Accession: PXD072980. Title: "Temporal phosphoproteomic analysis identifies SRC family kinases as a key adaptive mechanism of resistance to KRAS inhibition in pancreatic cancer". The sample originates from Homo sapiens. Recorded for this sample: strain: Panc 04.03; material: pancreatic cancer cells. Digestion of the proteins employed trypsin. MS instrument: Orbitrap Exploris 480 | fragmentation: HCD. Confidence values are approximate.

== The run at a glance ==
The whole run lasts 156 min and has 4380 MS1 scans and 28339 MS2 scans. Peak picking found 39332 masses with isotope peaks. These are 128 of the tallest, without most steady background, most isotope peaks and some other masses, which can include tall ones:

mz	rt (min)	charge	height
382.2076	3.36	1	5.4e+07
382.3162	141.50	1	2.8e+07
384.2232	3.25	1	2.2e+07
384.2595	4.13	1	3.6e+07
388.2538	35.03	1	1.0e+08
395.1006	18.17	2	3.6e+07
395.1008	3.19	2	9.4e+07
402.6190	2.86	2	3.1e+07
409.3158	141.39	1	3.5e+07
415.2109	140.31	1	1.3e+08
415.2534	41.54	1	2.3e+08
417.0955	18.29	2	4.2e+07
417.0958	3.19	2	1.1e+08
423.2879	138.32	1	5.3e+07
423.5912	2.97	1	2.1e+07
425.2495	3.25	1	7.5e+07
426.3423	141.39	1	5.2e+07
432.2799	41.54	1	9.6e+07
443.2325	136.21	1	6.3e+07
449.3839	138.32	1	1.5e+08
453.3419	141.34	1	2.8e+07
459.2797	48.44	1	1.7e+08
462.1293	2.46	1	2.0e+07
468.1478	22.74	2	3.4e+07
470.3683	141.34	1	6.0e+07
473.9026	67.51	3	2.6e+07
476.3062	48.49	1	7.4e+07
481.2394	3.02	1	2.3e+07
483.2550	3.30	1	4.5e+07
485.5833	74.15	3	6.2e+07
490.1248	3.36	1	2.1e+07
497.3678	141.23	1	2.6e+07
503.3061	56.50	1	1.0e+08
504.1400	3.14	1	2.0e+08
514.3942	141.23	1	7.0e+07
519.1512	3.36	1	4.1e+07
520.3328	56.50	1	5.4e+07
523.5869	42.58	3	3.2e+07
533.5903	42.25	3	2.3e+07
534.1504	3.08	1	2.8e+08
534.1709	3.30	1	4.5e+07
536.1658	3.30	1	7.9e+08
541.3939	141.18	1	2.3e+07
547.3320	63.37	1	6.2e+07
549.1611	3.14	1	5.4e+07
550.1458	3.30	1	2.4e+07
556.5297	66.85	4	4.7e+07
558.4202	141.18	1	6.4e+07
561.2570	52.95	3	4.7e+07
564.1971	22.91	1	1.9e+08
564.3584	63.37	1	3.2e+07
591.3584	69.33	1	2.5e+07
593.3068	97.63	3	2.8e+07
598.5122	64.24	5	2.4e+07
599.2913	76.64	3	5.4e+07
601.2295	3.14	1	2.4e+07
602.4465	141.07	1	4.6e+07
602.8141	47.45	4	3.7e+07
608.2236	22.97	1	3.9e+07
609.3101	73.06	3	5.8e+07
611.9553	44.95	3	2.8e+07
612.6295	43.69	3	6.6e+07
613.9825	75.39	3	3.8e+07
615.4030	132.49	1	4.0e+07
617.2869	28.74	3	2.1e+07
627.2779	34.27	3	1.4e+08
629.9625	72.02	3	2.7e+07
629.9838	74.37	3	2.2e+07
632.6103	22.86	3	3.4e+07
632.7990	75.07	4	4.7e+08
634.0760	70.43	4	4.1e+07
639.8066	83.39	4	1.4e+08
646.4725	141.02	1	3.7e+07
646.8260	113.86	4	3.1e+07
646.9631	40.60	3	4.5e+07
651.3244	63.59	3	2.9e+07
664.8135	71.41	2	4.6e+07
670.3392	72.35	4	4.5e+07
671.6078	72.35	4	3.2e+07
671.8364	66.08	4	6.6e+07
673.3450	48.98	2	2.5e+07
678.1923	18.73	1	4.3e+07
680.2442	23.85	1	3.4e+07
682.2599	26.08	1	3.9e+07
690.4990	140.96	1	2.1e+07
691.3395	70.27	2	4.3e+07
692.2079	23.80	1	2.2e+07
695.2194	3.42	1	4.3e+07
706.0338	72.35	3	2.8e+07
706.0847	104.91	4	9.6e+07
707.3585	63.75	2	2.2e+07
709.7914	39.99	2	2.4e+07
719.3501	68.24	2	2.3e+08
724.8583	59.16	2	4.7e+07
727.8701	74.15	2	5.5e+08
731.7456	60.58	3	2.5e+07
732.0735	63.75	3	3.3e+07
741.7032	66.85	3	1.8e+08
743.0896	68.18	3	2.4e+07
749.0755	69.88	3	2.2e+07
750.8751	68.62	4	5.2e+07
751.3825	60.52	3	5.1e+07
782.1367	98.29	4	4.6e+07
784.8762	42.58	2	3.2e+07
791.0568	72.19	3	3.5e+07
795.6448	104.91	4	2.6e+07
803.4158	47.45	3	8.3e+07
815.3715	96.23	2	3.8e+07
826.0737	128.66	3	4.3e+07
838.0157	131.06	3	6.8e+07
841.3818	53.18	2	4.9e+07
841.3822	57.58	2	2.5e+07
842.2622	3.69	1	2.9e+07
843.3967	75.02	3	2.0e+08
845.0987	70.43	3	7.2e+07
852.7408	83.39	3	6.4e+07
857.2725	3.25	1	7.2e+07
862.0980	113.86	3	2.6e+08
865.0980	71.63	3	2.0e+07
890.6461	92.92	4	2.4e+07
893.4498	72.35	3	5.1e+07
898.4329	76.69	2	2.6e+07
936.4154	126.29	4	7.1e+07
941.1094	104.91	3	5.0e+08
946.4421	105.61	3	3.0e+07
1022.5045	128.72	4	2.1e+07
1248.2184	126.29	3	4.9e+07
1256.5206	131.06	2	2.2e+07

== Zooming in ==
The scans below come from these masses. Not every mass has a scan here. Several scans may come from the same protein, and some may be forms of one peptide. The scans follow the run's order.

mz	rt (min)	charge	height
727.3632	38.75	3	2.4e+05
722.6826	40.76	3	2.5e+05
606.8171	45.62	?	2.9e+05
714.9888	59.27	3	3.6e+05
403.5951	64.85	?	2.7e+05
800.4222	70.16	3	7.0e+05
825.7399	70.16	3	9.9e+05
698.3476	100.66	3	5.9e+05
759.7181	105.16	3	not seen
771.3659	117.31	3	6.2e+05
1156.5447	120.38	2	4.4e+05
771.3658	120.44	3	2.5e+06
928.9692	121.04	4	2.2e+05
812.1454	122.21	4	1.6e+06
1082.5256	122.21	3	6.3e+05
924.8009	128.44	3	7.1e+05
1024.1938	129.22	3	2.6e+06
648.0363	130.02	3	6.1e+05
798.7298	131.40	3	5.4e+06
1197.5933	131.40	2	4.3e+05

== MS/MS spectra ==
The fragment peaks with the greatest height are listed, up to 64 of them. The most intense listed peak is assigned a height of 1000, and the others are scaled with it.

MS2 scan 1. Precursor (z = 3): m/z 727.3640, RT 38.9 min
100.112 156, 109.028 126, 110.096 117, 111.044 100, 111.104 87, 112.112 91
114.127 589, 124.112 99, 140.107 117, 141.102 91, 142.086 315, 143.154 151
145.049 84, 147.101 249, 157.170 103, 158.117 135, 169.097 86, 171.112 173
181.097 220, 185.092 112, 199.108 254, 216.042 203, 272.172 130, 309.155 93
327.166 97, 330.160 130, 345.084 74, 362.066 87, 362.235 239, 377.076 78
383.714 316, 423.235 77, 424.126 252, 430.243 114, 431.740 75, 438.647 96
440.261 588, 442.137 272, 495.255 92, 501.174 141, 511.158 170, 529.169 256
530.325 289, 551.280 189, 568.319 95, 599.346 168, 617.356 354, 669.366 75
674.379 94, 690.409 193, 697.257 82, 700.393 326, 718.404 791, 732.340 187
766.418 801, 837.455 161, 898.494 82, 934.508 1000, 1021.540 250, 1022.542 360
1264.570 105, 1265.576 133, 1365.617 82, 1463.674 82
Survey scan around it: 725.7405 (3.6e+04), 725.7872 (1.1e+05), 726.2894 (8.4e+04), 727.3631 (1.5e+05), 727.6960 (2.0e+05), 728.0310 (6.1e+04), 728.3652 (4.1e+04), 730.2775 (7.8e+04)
Leading candidate: [+304.2071]-GPASTPTY[+79.9663]SPAPTQPAPR [high, 95%]
From: Coiled-coil and C2 domain-containing protein 1A (CC2D1A, Q6P1N0)
Assigned peaks:
| m/z | ion |
|---|---|
| 141.102 | int(PA-CO) |
| 169.097 | int(PA) |
| 171.112 | int(TP-CO) |
| 181.097 | int(TP-H2O) |
| 185.092 | int(SP) |
| 199.108 | int(TP) |
| 216.042 | immonium Y(ph) |
| 272.172 | y2+ |
| 309.155 | int(PTQ-H2O) |
| 327.166 | int(PTQ) |
| 345.084 | int(TY[+79.9663]) |
| 362.235 | b1+ |
| 383.714 | y7++ |
| 423.235 | y4-NH3+ |
| 424.126 | int(PTY[+79.9663]-H2O) |
| 440.261 | y4+ |
| 442.137 | int(PTY[+79.9663]) |
| 495.255 | int(PAPTQ) |
| 529.169 | int(PTY[+79.9663]S) |
| 530.325 | b3+ |
| 568.319 | y5+ |
| 599.346 | b4-H2O+ |
| 617.356 | b4+ |
| 669.366 | y6+ |
| 690.409 | a5+ |
| 697.257 | int(PTY[+79.9663]SPA) |
| 700.393 | b5-H2O+ |
| 718.404 | b5+ |
| 766.418 | y7+ |
| 837.455 | y8+ |
| 898.494 | b7-H2O+ |
| 934.508 | y9+ |
| 1021.540 | y10+ |
| 1264.570 | y11+ |
| 1265.576 | y11+ 13C |
| 1365.617 | y12+ |

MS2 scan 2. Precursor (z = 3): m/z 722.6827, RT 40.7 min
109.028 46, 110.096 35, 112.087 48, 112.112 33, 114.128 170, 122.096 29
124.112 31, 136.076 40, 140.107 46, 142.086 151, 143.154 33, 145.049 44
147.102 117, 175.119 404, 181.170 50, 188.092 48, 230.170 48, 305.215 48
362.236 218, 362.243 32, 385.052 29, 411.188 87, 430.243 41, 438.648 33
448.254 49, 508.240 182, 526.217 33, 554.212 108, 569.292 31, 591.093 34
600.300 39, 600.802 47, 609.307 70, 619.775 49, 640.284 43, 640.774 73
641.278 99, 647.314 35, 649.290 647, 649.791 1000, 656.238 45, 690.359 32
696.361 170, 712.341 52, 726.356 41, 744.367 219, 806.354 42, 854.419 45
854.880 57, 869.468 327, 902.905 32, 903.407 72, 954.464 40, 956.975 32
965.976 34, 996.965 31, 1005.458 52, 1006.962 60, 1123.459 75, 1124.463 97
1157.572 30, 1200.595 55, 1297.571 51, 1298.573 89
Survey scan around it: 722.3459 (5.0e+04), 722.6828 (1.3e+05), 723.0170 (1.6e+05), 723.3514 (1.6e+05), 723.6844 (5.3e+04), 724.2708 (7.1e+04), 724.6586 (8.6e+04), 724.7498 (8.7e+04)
Leading candidate: [+304.2071]-GPPPTDPY[+79.9663]GRPPPYDR [high, 90%]
From: Cleavage and polyadenylation specificity factor subunit 6 (CPSF6, Q16630)
Assigned peaks:
| m/z | ion |
|---|---|
| 112.087 | immonium R-NH3 |
| 136.076 | immonium Y |
| 175.119 | y1+ |
| 305.215 | intact tag |
| 362.236 | b1+ |
| 411.188 | int(PPTD) |
| 508.240 | int(PPPTD) |
| 554.212 | int(PY[+79.9663]GR) |
| 640.284 | y10-H2O++ |
| 640.774 | y10-NH3++ |
| 641.278 | y10-NH3++ 13C |
| 647.314 | y5+ |
| 649.290 | y10++ |
| 649.791 | y10++ 13C |
| 726.356 | y6-H2O+ |
| 744.367 | y6+ |
| 869.468 | b6+ |
| 902.905 | y15++ |
| 1297.571 | y10+ |

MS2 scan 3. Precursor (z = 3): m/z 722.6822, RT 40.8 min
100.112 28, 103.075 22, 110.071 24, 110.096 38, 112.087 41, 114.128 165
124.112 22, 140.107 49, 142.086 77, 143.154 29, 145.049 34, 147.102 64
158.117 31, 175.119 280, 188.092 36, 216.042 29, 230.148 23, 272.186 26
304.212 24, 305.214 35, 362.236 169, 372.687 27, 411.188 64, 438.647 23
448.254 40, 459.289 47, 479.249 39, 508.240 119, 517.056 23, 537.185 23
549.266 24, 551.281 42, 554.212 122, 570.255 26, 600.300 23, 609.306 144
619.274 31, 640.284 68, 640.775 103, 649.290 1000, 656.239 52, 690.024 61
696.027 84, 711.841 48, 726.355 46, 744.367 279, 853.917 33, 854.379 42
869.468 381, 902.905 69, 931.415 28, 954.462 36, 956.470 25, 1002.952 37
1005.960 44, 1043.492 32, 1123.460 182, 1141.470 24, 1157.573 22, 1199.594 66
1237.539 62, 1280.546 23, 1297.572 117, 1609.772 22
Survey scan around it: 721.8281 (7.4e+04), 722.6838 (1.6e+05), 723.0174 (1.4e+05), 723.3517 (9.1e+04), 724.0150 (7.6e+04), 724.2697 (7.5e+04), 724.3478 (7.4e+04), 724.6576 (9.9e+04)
The same precursor as scan 2 and at about the same time. Shared peaks include that scan's b1+, b6+, y1+, y6+, y10+, y10++ and y15++.
Leading candidate: [+304.2071]-GPPPTDPY[+79.9663]GRPPPYDR [high, 90%]
From: Cleavage and polyadenylation specificity factor subunit 6 (CPSF6, Q16630)
Assigned peaks:
| m/z | ion |
|---|---|
| 112.087 | immonium R-NH3 |
| 175.119 | y1+ |
| 216.042 | immonium Y(ph) |
| 305.214 | intact tag |
| 362.236 | b1+ |
| 372.687 | y6++ |
| 411.188 | int(PPTD) |
| 459.289 | b2+ |
| 479.249 | y8++ |
| 508.240 | int(PPPTD) |
| 554.212 | int(PY[+79.9663]GR) |
| 570.255 | int(PPPYD) |
| 640.284 | y10-H2O++ |
| 640.775 | y10-NH3++ |
| 649.290 | y10++ |
| 690.024 | p-H3PO4+++ |
| 711.841 | b10++ |
| 726.355 | y6-H2O+ |
| 744.367 | y6+ |
| 854.379 | y14++ |
| 869.468 | b6+ |
| 902.905 | y15++ |
| 1280.546 | y10-NH3+ |
| 1297.572 | y10+ |

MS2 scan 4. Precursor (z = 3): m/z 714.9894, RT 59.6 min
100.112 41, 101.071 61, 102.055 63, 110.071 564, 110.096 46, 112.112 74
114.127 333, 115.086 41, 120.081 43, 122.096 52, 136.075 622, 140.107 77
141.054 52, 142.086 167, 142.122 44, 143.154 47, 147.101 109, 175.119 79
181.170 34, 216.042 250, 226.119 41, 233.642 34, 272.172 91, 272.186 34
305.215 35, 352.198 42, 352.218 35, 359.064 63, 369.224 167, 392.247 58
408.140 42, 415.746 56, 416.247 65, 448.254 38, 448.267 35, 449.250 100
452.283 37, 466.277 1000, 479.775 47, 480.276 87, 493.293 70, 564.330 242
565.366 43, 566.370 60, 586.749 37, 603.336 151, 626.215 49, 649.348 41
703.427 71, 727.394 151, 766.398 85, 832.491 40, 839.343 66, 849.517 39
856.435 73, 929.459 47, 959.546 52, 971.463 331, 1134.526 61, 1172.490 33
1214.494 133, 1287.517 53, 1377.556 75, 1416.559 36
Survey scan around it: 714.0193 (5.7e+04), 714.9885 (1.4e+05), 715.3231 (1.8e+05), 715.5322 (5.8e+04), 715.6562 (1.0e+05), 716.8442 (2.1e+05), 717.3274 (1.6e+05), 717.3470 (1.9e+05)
Leading candidate: [+304.2071]-STAYEDY[+79.9663]YYHPPPR [high, 85%]; alternatively [+304.2071]-STAYEDYY[+79.9663]YHPPPR [very low, 10%]
From: Heterogeneous nuclear ribonucleoprotein R (HNRNPR, O43390)
Assigned peaks, assuming the first:
| m/z | ion |
|---|---|
| 102.055 | immonium E |
| 110.071 | immonium H |
| 136.075 | immonium Y |
| 175.119 | y1+ |
| 216.042 | immonium Y(ph) |
| 233.642 | y4++ |
| 272.172 | y2+ |
| 305.215 | intact tag |
| 352.198 | y3-NH3+ |
| 359.064 | int(DY[+79.9663]) |
| 369.224 | y3+ |
| 392.247 | b1+ |
| 408.140 | int(YED) |
| 448.267 | y4-H2O+ |
| 449.250 | y4-NH3+ |
| 466.277 | y4+ |
| 493.293 | b2+ |
| 564.330 | b3+ |
| 586.749 | y8++ |
| 603.336 | y5+ |
| 727.394 | b4+ |
| 766.398 | y6+ |
| 839.343 | b10++ |
| 856.435 | b5+ |
| 929.459 | y7+ |
| 971.463 | b6+ |
| 1172.490 | y8+ |
| 1214.494 | b7+ |
| 1287.517 | y9+ |
| 1377.556 | b8+ |
| 1416.559 | y10+ |

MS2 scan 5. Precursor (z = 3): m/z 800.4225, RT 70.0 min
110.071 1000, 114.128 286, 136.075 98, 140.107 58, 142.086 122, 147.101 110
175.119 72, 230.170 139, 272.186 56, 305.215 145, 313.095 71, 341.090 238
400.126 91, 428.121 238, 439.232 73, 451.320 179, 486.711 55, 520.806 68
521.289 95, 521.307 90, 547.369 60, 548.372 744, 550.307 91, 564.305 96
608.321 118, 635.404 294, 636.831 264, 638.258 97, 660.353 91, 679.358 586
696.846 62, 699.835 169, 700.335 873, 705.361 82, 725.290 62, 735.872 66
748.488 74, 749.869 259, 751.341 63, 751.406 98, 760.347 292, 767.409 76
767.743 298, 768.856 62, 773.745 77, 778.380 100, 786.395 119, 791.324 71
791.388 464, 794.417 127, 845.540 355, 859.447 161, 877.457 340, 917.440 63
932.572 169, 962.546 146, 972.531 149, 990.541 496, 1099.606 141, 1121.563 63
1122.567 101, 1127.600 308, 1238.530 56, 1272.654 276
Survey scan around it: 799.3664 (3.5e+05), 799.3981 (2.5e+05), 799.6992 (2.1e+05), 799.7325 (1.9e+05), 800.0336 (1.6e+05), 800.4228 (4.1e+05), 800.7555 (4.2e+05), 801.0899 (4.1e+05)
Leading candidate: [+304.2071]-SESAPTLHPY[+79.9663]SPLSPK[+304.2071] [very high, 99%]
From: RelA-associated inhibitor (PPP1R13L, Q8WUF5)
Assigned peaks:
| m/z | ion |
|---|---|
| 110.071 | immonium H |
| 136.075 | immonium Y |
| 305.215 | intact tag |
| 313.095 | int(PY[+79.9663]-CO) |
| 341.090 | int(PY[+79.9663]) |
| 428.121 | int(PY[+79.9663]S) |
| 451.320 | y1+ |
| 521.289 | b2+ |
| 548.372 | y2+ |
| 564.305 | b8++ |
| 608.321 | b3+ |
| 635.404 | y3+ |
| 636.831 | y8++ |
| 638.258 | int(PY[+79.9663]SPL) |
| 679.358 | b4+ |
| 696.846 | y9-NH3++ |
| 705.361 | y9++ |
| 725.290 | int(PY[+79.9663]SPLS) |
| 748.488 | y4+ |
| 768.856 | b11-H2O++ |
| 794.417 | p-H2O+++ |
| 845.540 | y5+ |
| 859.447 | b6-H2O+ |
| 877.457 | b6+ |
| 917.440 | b14-H2O++ |
| 932.572 | y6+ |
| 962.546 | a7+ |
| 972.531 | b7-H2O+ |
| 990.541 | b7+ |
| 1099.606 | a8+ |
| 1127.600 | b8+ |
| 1272.654 | y8+ |

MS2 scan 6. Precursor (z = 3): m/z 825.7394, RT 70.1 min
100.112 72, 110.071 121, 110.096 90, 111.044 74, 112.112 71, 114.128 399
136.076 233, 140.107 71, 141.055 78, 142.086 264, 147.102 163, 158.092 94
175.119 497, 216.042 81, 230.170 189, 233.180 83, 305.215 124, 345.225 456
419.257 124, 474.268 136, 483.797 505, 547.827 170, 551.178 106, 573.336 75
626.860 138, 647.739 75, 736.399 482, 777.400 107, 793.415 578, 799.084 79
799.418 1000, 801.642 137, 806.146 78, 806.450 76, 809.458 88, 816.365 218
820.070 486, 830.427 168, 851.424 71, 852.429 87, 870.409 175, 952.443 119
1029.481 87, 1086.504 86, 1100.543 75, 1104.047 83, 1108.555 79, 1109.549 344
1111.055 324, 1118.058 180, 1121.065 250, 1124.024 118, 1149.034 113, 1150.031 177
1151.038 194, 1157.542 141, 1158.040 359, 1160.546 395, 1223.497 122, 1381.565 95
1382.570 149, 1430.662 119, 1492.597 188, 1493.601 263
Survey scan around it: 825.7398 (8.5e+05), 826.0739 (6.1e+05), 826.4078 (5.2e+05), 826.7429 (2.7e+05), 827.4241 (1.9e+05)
Leading candidate: [+304.2071]-NK[+304.2071]DQGTY[+79.9663]EDYVEGLR [very high, 98%]
From: Myosin light polypeptide 6 (MYL6, P60660)
Assigned peaks:
| m/z | ion |
|---|---|
| 136.076 | immonium Y |
| 158.092 | y1-NH3+ |
| 175.119 | y1+ |
| 216.042 | immonium Y(ph) |
| 305.215 | intact tag |
| 345.225 | y3+ |
| 419.257 | b1+ |
| 474.268 | y4+ |
| 483.797 | b3++ |
| 547.827 | b4++ |
| 573.336 | y5+ |
| 626.860 | b6++ |
| 736.399 | y6+ |
| 820.070 | p-NH3+++ |
| 851.424 | y7+ |
| 870.409 | b9++ |
| 1223.497 | y9+ |
| 1381.565 | y11+ |
| 1382.570 | y11+ 13C |
| 1492.597 | y12-NH3+ |
| 1493.601 | y12-NH3+ 13C |

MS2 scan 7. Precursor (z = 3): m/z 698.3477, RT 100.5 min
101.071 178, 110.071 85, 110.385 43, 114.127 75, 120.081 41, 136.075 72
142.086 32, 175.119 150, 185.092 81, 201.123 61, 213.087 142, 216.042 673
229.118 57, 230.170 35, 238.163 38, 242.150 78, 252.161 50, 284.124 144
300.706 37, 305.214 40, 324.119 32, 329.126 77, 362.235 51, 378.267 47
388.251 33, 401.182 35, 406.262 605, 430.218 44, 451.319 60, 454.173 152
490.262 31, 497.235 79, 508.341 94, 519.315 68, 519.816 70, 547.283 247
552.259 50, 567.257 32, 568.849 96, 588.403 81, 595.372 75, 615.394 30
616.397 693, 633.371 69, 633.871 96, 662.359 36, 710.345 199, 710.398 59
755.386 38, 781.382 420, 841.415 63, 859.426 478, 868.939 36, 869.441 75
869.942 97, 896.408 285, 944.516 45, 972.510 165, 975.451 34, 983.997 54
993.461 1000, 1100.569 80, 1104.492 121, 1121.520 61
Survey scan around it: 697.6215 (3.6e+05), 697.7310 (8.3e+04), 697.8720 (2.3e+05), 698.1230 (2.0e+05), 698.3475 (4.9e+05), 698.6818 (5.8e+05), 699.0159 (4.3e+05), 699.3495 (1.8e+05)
Leading candidate: [+304.2071]-TPLY[+79.9663]LQPDAYGSLDR [very high, 99%]
From: RelA-associated inhibitor (PPP1R13L, Q8WUF5)
Assigned peaks:
| m/z | ion |
|---|---|
| 101.071 | immonium Q |
| 136.075 | immonium Y |
| 175.119 | y1+ |
| 185.092 | int(PD-CO) |
| 201.123 | int(SL) |
| 213.087 | int(PD) |
| 216.042 | immonium Y(ph) |
| 229.118 | int(LD) |
| 242.150 | int(LQ) |
| 284.124 | int(PDA) |
| 305.214 | intact tag |
| 378.267 | a1+ |
| 406.262 | b1+ |
| 454.173 | int(PLY[+79.9663]) |
| 490.262 | y4+ |
| 497.235 | y9++ |
| 547.283 | y5+ |
| 552.259 | y10-H2O++ |
| 567.257 | int(PLY[+79.9663]L) |
| 588.403 | a3+ |
| 616.397 | b3+ |
| 710.345 | y6+ |
| 781.382 | y7+ |
| 841.415 | b4-H2O+ |
| 859.426 | b4+ |
| 896.408 | y8+ |
| 944.516 | a5+ |
| 972.510 | b5+ |
| 975.451 | y9-H2O+ |
| 993.461 | y9+ |
| 1100.569 | b6+ |
| 1104.492 | y10-NH3+ |
| 1121.520 | y10+ |

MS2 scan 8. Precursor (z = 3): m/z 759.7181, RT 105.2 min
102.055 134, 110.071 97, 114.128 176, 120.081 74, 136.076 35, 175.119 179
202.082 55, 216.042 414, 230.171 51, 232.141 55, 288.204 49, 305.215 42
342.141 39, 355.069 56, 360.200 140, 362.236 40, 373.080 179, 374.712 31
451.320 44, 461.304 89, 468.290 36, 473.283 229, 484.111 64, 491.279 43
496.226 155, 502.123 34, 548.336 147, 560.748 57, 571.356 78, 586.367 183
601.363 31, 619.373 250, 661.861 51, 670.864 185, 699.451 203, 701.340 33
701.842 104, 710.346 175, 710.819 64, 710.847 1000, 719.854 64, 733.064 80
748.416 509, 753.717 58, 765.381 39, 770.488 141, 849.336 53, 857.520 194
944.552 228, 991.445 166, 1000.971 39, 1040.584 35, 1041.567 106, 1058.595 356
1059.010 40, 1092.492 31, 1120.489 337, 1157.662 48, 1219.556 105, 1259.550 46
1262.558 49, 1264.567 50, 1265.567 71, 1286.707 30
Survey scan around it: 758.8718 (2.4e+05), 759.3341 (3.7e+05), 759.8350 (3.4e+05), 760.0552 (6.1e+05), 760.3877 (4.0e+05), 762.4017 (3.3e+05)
Leading candidate: [+304.2071]-GVSAEY[+79.9663]EVNSSALLLQGR [very high, 99%]
From: Protein Shroom3 (SHROOM3, Q8TF72)
Assigned peaks:
| m/z | ion |
|---|---|
| 102.055 | immonium E |
| 136.076 | immonium Y |
| 175.119 | y1+ |
| 202.082 | int(NS) |
| 216.042 | immonium Y(ph) |
| 232.141 | y2+ |
| 305.215 | intact tag |
| 355.069 | int(EY[+79.9663]-H2O) |
| 360.200 | y3+ |
| 362.236 | b1+ |
| 373.080 | int(EY[+79.9663]) |
| 461.304 | b2+ |
| 473.283 | y4+ |
| 484.111 | int(EY[+79.9663]E-H2O) |
| 502.123 | int(EY[+79.9663]E) |
| 548.336 | b3+ |
| 586.367 | y5+ |
| 601.363 | b4-H2O+ |
| 619.373 | b4+ |
| 699.451 | y6+ |
| 748.416 | b5+ |
| 753.717 | p-H2O+++ |
| 770.488 | y7+ |
| 857.520 | y8+ |
| 944.552 | y9+ |
| 991.445 | b6+ |
| 1040.584 | y10-H2O+ |
| 1041.567 | y10-NH3+ |
| 1058.595 | y10+ |
| 1092.492 | a7+ |
| 1120.489 | b7+ |
| 1157.662 | y11+ |
| 1219.556 | b8+ |
| 1286.707 | y12+ |

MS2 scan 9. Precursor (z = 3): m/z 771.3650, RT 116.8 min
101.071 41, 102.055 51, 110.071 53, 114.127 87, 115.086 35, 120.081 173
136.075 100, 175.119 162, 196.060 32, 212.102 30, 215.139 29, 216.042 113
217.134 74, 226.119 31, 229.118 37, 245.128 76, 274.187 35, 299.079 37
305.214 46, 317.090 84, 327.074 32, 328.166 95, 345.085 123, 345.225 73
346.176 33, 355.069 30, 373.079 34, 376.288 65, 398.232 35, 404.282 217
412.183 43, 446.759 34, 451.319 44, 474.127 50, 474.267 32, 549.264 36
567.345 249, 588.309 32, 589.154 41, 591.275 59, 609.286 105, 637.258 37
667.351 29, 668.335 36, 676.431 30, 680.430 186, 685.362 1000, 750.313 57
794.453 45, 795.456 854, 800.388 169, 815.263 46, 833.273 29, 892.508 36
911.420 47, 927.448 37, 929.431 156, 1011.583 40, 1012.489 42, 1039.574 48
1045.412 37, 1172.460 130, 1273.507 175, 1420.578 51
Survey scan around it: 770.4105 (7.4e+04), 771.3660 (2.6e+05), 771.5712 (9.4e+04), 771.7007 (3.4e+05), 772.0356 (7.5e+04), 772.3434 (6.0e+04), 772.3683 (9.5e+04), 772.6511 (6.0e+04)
Leading candidate: [+304.2071]-VYIDPFTY[+79.9663]EDPNEAVR [very high, 99%]
From: Ephrin type-B receptor 4 (EPHB4, P54760) (or a close relative)
Assigned peaks:
| m/z | ion |
|---|---|
| 102.055 | immonium E |
| 120.081 | immonium F |
| 136.075 | immonium Y |
| 175.119 | y1+ |
| 212.102 | int(PN) |
| 216.042 | immonium Y(ph) |
| 217.134 | int(PF-CO) |
| 229.118 | int(ID) |
| 245.128 | int(PF) |
| 274.187 | y2+ |
| 305.214 | intact tag |
| 317.090 | int(TY[+79.9663]-CO) |
| 327.074 | int(TY[+79.9663]-H2O) |
| 328.166 | int(PFT-H2O) |
| 345.085 | int(TY[+79.9663]) |
| 345.225 | y3+ |
| 346.176 | int(PFT) |
| 355.069 | int(Y[+79.9663]E-H2O) |
| 373.079 | int(Y[+79.9663]E) |
| 376.288 | a1+ |
| 404.282 | b1+ |
| 412.183 | int(PNEA) |
| 474.127 | int(TY[+79.9663]E) |
| 474.267 | y4+ |
| 567.345 | b2+ |
| 588.309 | y5+ |
| 589.154 | int(TY[+79.9663]ED) |
| 637.258 | y10++ |
| 667.351 | y6-H2O+ |
| 668.335 | y6-NH3+ |
| 680.430 | b3+ |
| 685.362 | y6+ |
| 750.313 | y12-H2O++ |
| 795.456 | b4+ |
| 800.388 | y7+ |
| 833.273 | int(PFTY[+79.9663]ED) |
| 892.508 | b5+ |
| 911.420 | y8-H2O+ |
| 929.431 | y8+ |
| 1011.583 | a6+ |
| 1039.574 | b6+ |
| 1172.460 | y9+ |
| 1273.507 | y10+ |
| 1420.578 | y11+ |

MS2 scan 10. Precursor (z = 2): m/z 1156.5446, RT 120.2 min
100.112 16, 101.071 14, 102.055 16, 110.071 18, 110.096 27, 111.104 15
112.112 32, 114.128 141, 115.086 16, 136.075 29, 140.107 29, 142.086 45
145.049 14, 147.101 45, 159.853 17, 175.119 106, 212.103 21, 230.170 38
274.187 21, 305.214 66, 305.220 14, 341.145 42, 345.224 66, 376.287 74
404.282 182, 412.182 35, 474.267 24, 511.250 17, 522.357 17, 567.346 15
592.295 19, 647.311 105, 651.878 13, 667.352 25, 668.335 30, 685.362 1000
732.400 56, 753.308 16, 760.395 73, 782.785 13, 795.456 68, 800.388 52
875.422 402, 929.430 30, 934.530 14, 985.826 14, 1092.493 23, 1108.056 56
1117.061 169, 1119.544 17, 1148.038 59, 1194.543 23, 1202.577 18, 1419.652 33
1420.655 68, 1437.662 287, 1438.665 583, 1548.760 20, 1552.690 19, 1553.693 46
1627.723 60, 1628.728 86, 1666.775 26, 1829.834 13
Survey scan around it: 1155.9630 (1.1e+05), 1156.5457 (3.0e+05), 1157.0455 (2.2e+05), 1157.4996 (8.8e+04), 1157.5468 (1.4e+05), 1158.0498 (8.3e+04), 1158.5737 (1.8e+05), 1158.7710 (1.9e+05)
Same neutral mass as scan 9, in a different charge state, but 3 min later. A modification may sit on another residue here, which would move the fragments between the two sites. Shared peaks include scan 9's b1+, y1+, y2+, y3+, y4+, y6+, y7+ and y8+.
Leading candidate: [+304.2071]-VY[+79.9663]IDPFTYEDPNEAVR [very high, 99%]
From: Ephrin type-B receptor 4 (EPHB4, P54760) (or a close relative)
Assigned peaks:
| m/z | ion |
|---|---|
| 102.055 | immonium E |
| 136.075 | immonium Y |
| 175.119 | y1+ |
| 212.103 | int(PN) |
| 274.187 | y2+ |
| 305.214 | intact tag |
| 341.145 | int(PNE) |
| 345.224 | y3+ |
| 376.287 | a1+ |
| 404.282 | b1+ |
| 412.182 | int(PNEA) |
| 474.267 | y4+ |
| 511.250 | int(PNEAV) |
| 647.311 | b2+ |
| 667.352 | y6-H2O+ |
| 668.335 | y6-NH3+ |
| 685.362 | y6+ |
| 732.400 | a3+ |
| 753.308 | int(PFTYED) |
| 760.395 | b3+ |
| 800.388 | y7+ |
| 875.422 | b4+ |
| 929.430 | y8+ |
| 1092.493 | y9+ |
| 1119.544 | b6+ |
| 1148.038 | p-NH3++ |
| 1202.577 | b7-H2O+ |
| 1419.652 | y12-H2O+ |
| 1437.662 | y12+ |
| 1552.690 | y13+ |
| 1627.723 | b10+ |
| 1628.728 | b10+ 13C |

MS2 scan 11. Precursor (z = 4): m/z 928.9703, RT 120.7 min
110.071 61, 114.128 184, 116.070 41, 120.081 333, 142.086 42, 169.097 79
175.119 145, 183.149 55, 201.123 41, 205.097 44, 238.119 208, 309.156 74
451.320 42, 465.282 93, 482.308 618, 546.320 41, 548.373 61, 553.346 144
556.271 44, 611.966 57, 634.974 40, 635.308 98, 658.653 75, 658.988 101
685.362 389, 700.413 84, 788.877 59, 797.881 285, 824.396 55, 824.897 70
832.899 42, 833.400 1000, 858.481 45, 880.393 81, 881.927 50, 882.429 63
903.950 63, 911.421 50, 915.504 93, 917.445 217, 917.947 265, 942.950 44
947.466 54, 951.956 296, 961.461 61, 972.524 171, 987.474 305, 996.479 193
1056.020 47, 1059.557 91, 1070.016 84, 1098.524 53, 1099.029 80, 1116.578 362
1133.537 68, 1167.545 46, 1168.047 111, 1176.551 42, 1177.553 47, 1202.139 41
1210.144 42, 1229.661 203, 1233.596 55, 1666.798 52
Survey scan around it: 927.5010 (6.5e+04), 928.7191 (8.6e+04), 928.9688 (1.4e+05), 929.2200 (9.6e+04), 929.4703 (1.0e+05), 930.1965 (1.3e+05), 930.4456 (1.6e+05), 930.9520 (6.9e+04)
Leading candidate: [+304.2071]-GPSPRPPATAY[+79.9663]DAPASAFGSSLLGSGGSAFAPPLR isolated at M+1 [very high, 99%]
From: RelA-associated inhibitor (PPP1R13L, Q8WUF5)
Assigned peaks:
| m/z | ion |
|---|---|
| 120.081 | immonium F |
| 169.097 | int(PA) |
| 175.119 | y1+ |
| 201.123 | int(SL) |
| 205.097 | int(FG) |
| 465.282 | y4-NH3+ |
| 482.308 | y4+ |
| 546.320 | b3+ |
| 553.346 | y5+ |
| 700.413 | y6+ |
| 788.877 | b12-H2O++ |
| 797.881 | b12++ |
| 824.396 | b13-H2O++ |
| 824.897 | b13-H2O++ 13C |
| 833.400 | b13++ |
| 858.481 | y8+ |
| 881.927 | b14++ |
| 882.429 | b14++ 13C |
| 915.504 | y9+ |
| 917.445 | b15++ |
| 917.947 | b15++ 13C |
| 951.956 | b16-H2O++ |
| 972.524 | y10+ |
| 987.474 | b17-H2O++ |
| 996.479 | b17++ |
| 1059.557 | y11+ |
| 1070.016 | b18++ |
| 1098.524 | b19++ |
| 1099.029 | b19++ 13C |
| 1116.578 | y12+ |
| 1133.537 | b20-NH3++ |
| 1176.551 | b21-H2O++ |
| 1229.661 | y13+ |
| 1233.596 | b22-NH3++ |
| 1666.798 | y34-H2O++ |

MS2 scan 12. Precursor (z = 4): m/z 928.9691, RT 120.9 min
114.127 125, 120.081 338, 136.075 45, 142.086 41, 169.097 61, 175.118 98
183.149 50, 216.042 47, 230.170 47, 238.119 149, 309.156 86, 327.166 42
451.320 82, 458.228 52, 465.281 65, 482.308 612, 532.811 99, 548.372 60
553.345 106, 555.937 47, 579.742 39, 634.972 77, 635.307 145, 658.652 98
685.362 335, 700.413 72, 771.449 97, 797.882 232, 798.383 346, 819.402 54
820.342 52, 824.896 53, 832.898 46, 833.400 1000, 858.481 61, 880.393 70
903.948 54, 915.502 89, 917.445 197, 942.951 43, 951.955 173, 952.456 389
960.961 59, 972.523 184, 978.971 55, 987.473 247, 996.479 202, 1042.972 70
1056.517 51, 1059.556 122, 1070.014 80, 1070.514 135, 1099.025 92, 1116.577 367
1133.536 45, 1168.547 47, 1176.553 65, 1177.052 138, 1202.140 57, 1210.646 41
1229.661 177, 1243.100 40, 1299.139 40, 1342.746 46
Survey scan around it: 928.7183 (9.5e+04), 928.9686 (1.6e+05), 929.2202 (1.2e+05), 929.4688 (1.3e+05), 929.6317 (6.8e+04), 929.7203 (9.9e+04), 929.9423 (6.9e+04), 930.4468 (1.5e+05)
Leading candidate: [+304.2071]-GPSPRPPATAY[+79.9663]DAPASAFGSSLLGSGGSAFAPPLR isolated at M+1 [very high, 99%]
From: RelA-associated inhibitor (PPP1R13L, Q8WUF5)
Assigned peaks:
| m/z | ion |
|---|---|
| 120.081 | immonium F |
| 136.075 | immonium Y |
| 169.097 | int(PA) |
| 175.118 | y1+ |
| 216.042 | immonium Y(ph) |
| 327.166 | int(APAS) |
| 465.281 | y4-NH3+ |
| 482.308 | y4+ |
| 532.811 | b8++ |
| 553.345 | y5+ |
| 700.413 | y6+ |
| 771.449 | y7+ |
| 797.882 | b12++ |
| 798.383 | b12++ 13C |
| 833.400 | b13++ |
| 858.481 | y8+ |
| 915.502 | y9+ |
| 917.445 | b15++ |
| 951.955 | b16-H2O++ |
| 952.456 | b16-NH3++ |
| 960.961 | b16++ |
| 972.523 | y10+ |
| 987.473 | b17-H2O++ |
| 996.479 | b17++ |
| 1059.556 | y11+ |
| 1070.014 | b18++ |
| 1070.514 | b18++ 13C |
| 1116.577 | y12+ |
| 1133.536 | b20-NH3++ |
| 1176.553 | b21-H2O++ |
| 1177.052 | b21-NH3++ |
| 1229.661 | y13+ |
| 1342.746 | y14+ |

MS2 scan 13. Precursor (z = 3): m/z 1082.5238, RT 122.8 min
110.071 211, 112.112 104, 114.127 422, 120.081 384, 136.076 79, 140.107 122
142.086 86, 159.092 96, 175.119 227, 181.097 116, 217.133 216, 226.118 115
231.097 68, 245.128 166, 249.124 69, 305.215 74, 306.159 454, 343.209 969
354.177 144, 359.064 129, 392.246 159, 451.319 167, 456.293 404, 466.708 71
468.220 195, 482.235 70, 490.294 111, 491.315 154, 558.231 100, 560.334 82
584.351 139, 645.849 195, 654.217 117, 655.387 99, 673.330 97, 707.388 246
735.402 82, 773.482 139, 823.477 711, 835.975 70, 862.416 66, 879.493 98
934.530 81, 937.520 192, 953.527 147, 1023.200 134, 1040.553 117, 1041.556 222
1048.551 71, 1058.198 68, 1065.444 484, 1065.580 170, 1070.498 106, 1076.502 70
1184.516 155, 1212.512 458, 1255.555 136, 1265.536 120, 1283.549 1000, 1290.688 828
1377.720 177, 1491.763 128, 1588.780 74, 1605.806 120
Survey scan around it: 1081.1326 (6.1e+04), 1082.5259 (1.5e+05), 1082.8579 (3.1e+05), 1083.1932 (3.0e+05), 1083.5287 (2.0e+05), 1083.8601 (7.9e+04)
Leading candidate: [+304.2071]-SVTDY[+79.9663]DFAPFLNNSPQQNPAAQIPAR [very high, 99%]
From: Unconventional myosin-VI (MYO6, Q9UM54)
Assigned peaks:
| m/z | ion |
|---|---|
| 120.081 | immonium F |
| 136.076 | immonium Y |
| 175.119 | y1+ |
| 217.133 | int(PF-CO) |
| 226.118 | int(PQ) |
| 245.128 | int(PF) |
| 305.215 | intact tag |
| 343.209 | y3+ |
| 354.177 | int(PQQ) |
| 359.064 | int(DY[+79.9663]) |
| 392.246 | b1+ |
| 456.293 | y4+ |
| 468.220 | int(PQQN) |
| 491.315 | b2+ |
| 584.351 | y5+ |
| 645.849 | y12++ |
| 655.387 | y6+ |
| 673.330 | int(PFLNNS) |
| 707.388 | b4+ |
| 823.477 | y8+ |
| 937.520 | y9+ |
| 1048.551 | y10-NH3+ |
| 1065.444 | b6+ |
| 1065.580 | y10+ |
| 1184.516 | a7+ |
| 1212.512 | b7+ |
| 1255.555 | a8+ |
| 1265.536 | b8-H2O+ |
| 1283.549 | b8+ |
| 1290.688 | y12+ |
| 1377.720 | y13+ |
| 1491.763 | y14+ |
| 1588.780 | y15-NH3+ |
| 1605.806 | y15+ |

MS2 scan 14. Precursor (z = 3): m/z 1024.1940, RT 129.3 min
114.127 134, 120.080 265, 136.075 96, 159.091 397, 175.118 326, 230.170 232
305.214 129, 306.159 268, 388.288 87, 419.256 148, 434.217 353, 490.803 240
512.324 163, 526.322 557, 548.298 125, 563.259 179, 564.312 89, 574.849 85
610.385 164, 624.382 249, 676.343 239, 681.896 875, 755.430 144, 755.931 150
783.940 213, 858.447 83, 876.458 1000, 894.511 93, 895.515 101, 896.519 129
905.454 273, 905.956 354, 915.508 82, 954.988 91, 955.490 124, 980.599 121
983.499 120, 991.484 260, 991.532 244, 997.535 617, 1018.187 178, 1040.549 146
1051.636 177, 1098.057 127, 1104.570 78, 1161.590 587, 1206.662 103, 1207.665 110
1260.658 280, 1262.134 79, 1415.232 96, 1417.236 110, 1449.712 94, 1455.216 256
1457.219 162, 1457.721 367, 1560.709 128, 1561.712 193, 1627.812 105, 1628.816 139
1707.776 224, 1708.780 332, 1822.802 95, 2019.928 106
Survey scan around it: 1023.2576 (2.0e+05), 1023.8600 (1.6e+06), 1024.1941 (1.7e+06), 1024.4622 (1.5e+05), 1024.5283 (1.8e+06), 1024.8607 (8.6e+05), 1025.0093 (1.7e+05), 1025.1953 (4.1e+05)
Leading candidate: [+304.2071]-NEK[+304.2071]APVDFGY[+79.9663]VGIDSILEQMR isolated at M+1 [very high, 99%]
From: Septin-9 (SEPTIN9, Q9UHD8)
Assigned peaks:
| m/z | ion |
|---|---|
| 120.080 | immonium F |
| 136.075 | immonium Y |
| 175.118 | y1+ |
| 305.214 | intact tag |
| 306.159 | y2+ |
| 419.256 | b1+ |
| 434.217 | y3+ |
| 490.803 | b3++ |
| 526.322 | b4++ |
| 548.298 | b2+ |
| 563.259 | y4+ |
| 574.849 | b5++ |
| 624.382 | b6++ |
| 676.343 | y5+ |
| 681.896 | b7++ |
| 755.430 | b8++ |
| 755.931 | b8++ 13C |
| 783.940 | b9++ |
| 858.447 | y7-H2O+ |
| 876.458 | y7+ |
| 905.454 | b10++ |
| 905.956 | b10++ 13C |
| 954.988 | b11++ |
| 955.490 | b11++ 13C |
| 980.599 | b3+ |
| 983.499 | b12++ |
| 991.484 | y8+ |
| 1018.187 | p-NH3+++ |
| 1051.636 | b4+ |
| 1104.570 | y9+ |
| 1161.590 | y10+ |
| 1260.658 | y11+ |
| 1560.709 | y13+ |
| 1561.712 | y13+ 13C |
| 1707.776 | y14+ |
| 1708.780 | y14+ 13C |
| 1822.802 | y15+ |

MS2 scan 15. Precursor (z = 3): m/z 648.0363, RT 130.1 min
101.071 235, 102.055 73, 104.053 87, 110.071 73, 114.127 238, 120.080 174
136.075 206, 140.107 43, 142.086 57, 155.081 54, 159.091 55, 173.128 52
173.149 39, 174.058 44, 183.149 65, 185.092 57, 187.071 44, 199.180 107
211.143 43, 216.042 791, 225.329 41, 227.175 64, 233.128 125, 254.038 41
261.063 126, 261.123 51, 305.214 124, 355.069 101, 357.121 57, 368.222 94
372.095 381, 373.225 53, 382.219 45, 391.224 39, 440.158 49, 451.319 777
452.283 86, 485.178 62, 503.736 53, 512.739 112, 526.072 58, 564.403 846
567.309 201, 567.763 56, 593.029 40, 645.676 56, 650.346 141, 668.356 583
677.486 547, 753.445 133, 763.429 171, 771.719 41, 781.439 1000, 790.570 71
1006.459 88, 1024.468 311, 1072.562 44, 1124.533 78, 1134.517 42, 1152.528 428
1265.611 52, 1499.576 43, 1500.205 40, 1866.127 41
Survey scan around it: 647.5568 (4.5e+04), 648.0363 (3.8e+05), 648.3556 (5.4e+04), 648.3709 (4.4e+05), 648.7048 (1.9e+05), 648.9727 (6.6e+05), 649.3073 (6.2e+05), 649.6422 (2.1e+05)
Leading candidate: [+304.2071]-FDTIY[+79.9663]QILLK[+304.2071] [very high, 99%]
From: E3 ubiquitin/ISG15 ligase TRIM25 (TRIM25, Q14258)
Assigned peaks:
| m/z | ion |
|---|---|
| 101.071 | immonium Q |
| 120.080 | immonium F |
| 136.075 | immonium Y |
| 199.180 | int(IL-CO) |
| 216.042 | immonium Y(ph) |
| 227.175 | int(IL) |
| 305.214 | intact tag |
| 357.121 | int(IY[+79.9663]) |
| 372.095 | int(Y[+79.9663]Q) |
| 451.319 | y1+ |
| 452.283 | b1+ |
| 485.178 | int(IY[+79.9663]Q) |
| 564.403 | y2+ |
| 567.309 | b2+ |
| 650.346 | b3-H2O+ |
| 668.356 | b3+ |
| 677.486 | y3+ |
| 753.445 | a4+ |
| 763.429 | b4-H2O+ |
| 781.439 | b4+ |
| 790.570 | y4+ |
| 1006.459 | b5-H2O+ |
| 1024.468 | b5+ |
| 1124.533 | a6+ |
| 1134.517 | b6-H2O+ |
| 1152.528 | b6+ |
| 1265.611 | b7+ |

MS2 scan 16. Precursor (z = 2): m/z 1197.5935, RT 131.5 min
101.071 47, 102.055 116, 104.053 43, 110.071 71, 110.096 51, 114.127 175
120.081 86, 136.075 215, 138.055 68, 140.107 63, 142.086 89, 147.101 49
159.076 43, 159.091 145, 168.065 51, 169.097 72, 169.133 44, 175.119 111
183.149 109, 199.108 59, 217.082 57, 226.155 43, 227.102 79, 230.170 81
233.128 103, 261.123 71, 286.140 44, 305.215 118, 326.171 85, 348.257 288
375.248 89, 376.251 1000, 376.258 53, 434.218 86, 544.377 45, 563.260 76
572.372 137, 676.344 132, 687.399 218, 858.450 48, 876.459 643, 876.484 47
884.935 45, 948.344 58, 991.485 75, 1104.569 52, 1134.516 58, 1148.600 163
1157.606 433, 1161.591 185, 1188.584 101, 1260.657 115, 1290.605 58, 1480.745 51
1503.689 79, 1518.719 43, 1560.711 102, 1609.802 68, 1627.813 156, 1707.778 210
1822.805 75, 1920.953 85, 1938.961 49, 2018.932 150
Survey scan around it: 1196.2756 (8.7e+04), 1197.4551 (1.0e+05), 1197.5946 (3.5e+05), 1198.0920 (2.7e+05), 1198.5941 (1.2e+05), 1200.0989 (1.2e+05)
Leading candidate: [+304.2071]-APVDFGY[+79.9663]VGIDSILEQMR [very high, 99%]
From: Septin-9 (SEPTIN9, Q9UHD8)
Assigned peaks:
| m/z | ion |
|---|---|
| 101.071 | immonium Q |
| 102.055 | immonium E |
| 104.053 | immonium M |
| 120.081 | immonium F |
| 136.075 | immonium Y |
| 175.119 | y1+ |
| 286.140 | int(GID) |
| 305.215 | intact tag |
| 348.257 | a1+ |
| 376.251 | b1+ |
| 434.218 | y3+ |
| 544.377 | a3+ |
| 563.260 | y4+ |
| 572.372 | b3+ |
| 676.344 | y5+ |
| 687.399 | b4+ |
| 858.450 | y7-H2O+ |
| 876.459 | y7+ |
| 991.485 | y8+ |
| 1104.569 | y9+ |
| 1134.516 | b7+ |
| 1148.600 | p-H3PO4++ |
| 1161.591 | y10+ |
| 1188.584 | p-H2O++ |
| 1260.657 | y11+ |
| 1290.605 | b9+ |
| 1503.689 | y12+ |
| 1518.719 | b11+ |
| 1560.711 | y13+ |
| 1707.778 | y14+ |
| 1822.805 | y15+ |
| 2018.932 | y17+ |

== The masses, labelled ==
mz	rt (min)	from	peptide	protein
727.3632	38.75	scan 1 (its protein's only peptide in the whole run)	[+304.2071]-GPASTPTY[+79.9663]SPAPTQPAPR	CC2D1A (rests on one peptide)
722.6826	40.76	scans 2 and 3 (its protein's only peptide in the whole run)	[+304.2071]-GPPPTDPY[+79.9663]GRPPPYDR	CPSF6 (rests on one peptide)
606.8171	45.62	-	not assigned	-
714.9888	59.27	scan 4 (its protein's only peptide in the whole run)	[+304.2071]-STAYEDY[+79.9663]YYHPPPR (site uncertain)	HNRNPR (rests on one peptide)
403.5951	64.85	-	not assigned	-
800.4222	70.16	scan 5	[+304.2071]-SESAPTLHPY[+79.9663]SPLSPK[+304.2071]	PPP1R13L
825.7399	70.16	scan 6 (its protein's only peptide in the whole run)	[+304.2071]-NK[+304.2071]DQGTY[+79.9663]EDYVEGLR	MYL6 (rests on one peptide)
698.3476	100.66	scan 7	[+304.2071]-TPLY[+79.9663]LQPDAYGSLDR	PPP1R13L
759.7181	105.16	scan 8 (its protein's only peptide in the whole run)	[+304.2071]-GVSAEY[+79.9663]EVNSSALLLQGR	SHROOM3 (rests on one peptide)
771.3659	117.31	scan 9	[+304.2071]-VYIDPFTY[+79.9663]EDPNEAVR	EPHB4 (or a close relative)
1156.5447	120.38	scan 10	[+304.2071]-VY[+79.9663]IDPFTYEDPNEAVR	EPHB4 (or a close relative)
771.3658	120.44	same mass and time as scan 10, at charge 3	[+304.2071]-VY[+79.9663]IDPFTYEDPNEAVR	EPHB4 (or a close relative)
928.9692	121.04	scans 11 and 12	[+304.2071]-GPSPRPPATAY[+79.9663]DAPASAFGSSLLGSGGSAFAPPLR isolated at M+1	PPP1R13L
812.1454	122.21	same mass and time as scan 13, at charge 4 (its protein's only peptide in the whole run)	[+304.2071]-SVTDY[+79.9663]DFAPFLNNSPQQNPAAQIPAR	MYO6 (rests on one peptide)
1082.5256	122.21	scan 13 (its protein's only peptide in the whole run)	[+304.2071]-SVTDY[+79.9663]DFAPFLNNSPQQNPAAQIPAR	MYO6 (rests on one peptide)
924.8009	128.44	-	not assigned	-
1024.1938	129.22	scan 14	[+304.2071]-NEK[+304.2071]APVDFGY[+79.9663]VGIDSILEQMR isolated at M+1	SEPTIN9
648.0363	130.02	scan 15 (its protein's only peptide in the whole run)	[+304.2071]-FDTIY[+79.9663]QILLK[+304.2071]	TRIM25 (rests on one peptide)
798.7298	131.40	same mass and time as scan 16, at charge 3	[+304.2071]-APVDFGY[+79.9663]VGIDSILEQMR	SEPTIN9
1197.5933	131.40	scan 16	[+304.2071]-APVDFGY[+79.9663]VGIDSILEQMR	SEPTIN9

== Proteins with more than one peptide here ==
- Scans 5, 7, 11 and 12: 3 peptides of RelA-associated inhibitor (PPP1R13L, Q8WUF5). These scans cover residues 100-115, 123-137 and 201-235 of its 828 residues.
- Scans 14 and 16: 2 peptides of Septin-9 (SEPTIN9, Q9UHD8). These scans cover residues 269-289 of its 586 residues.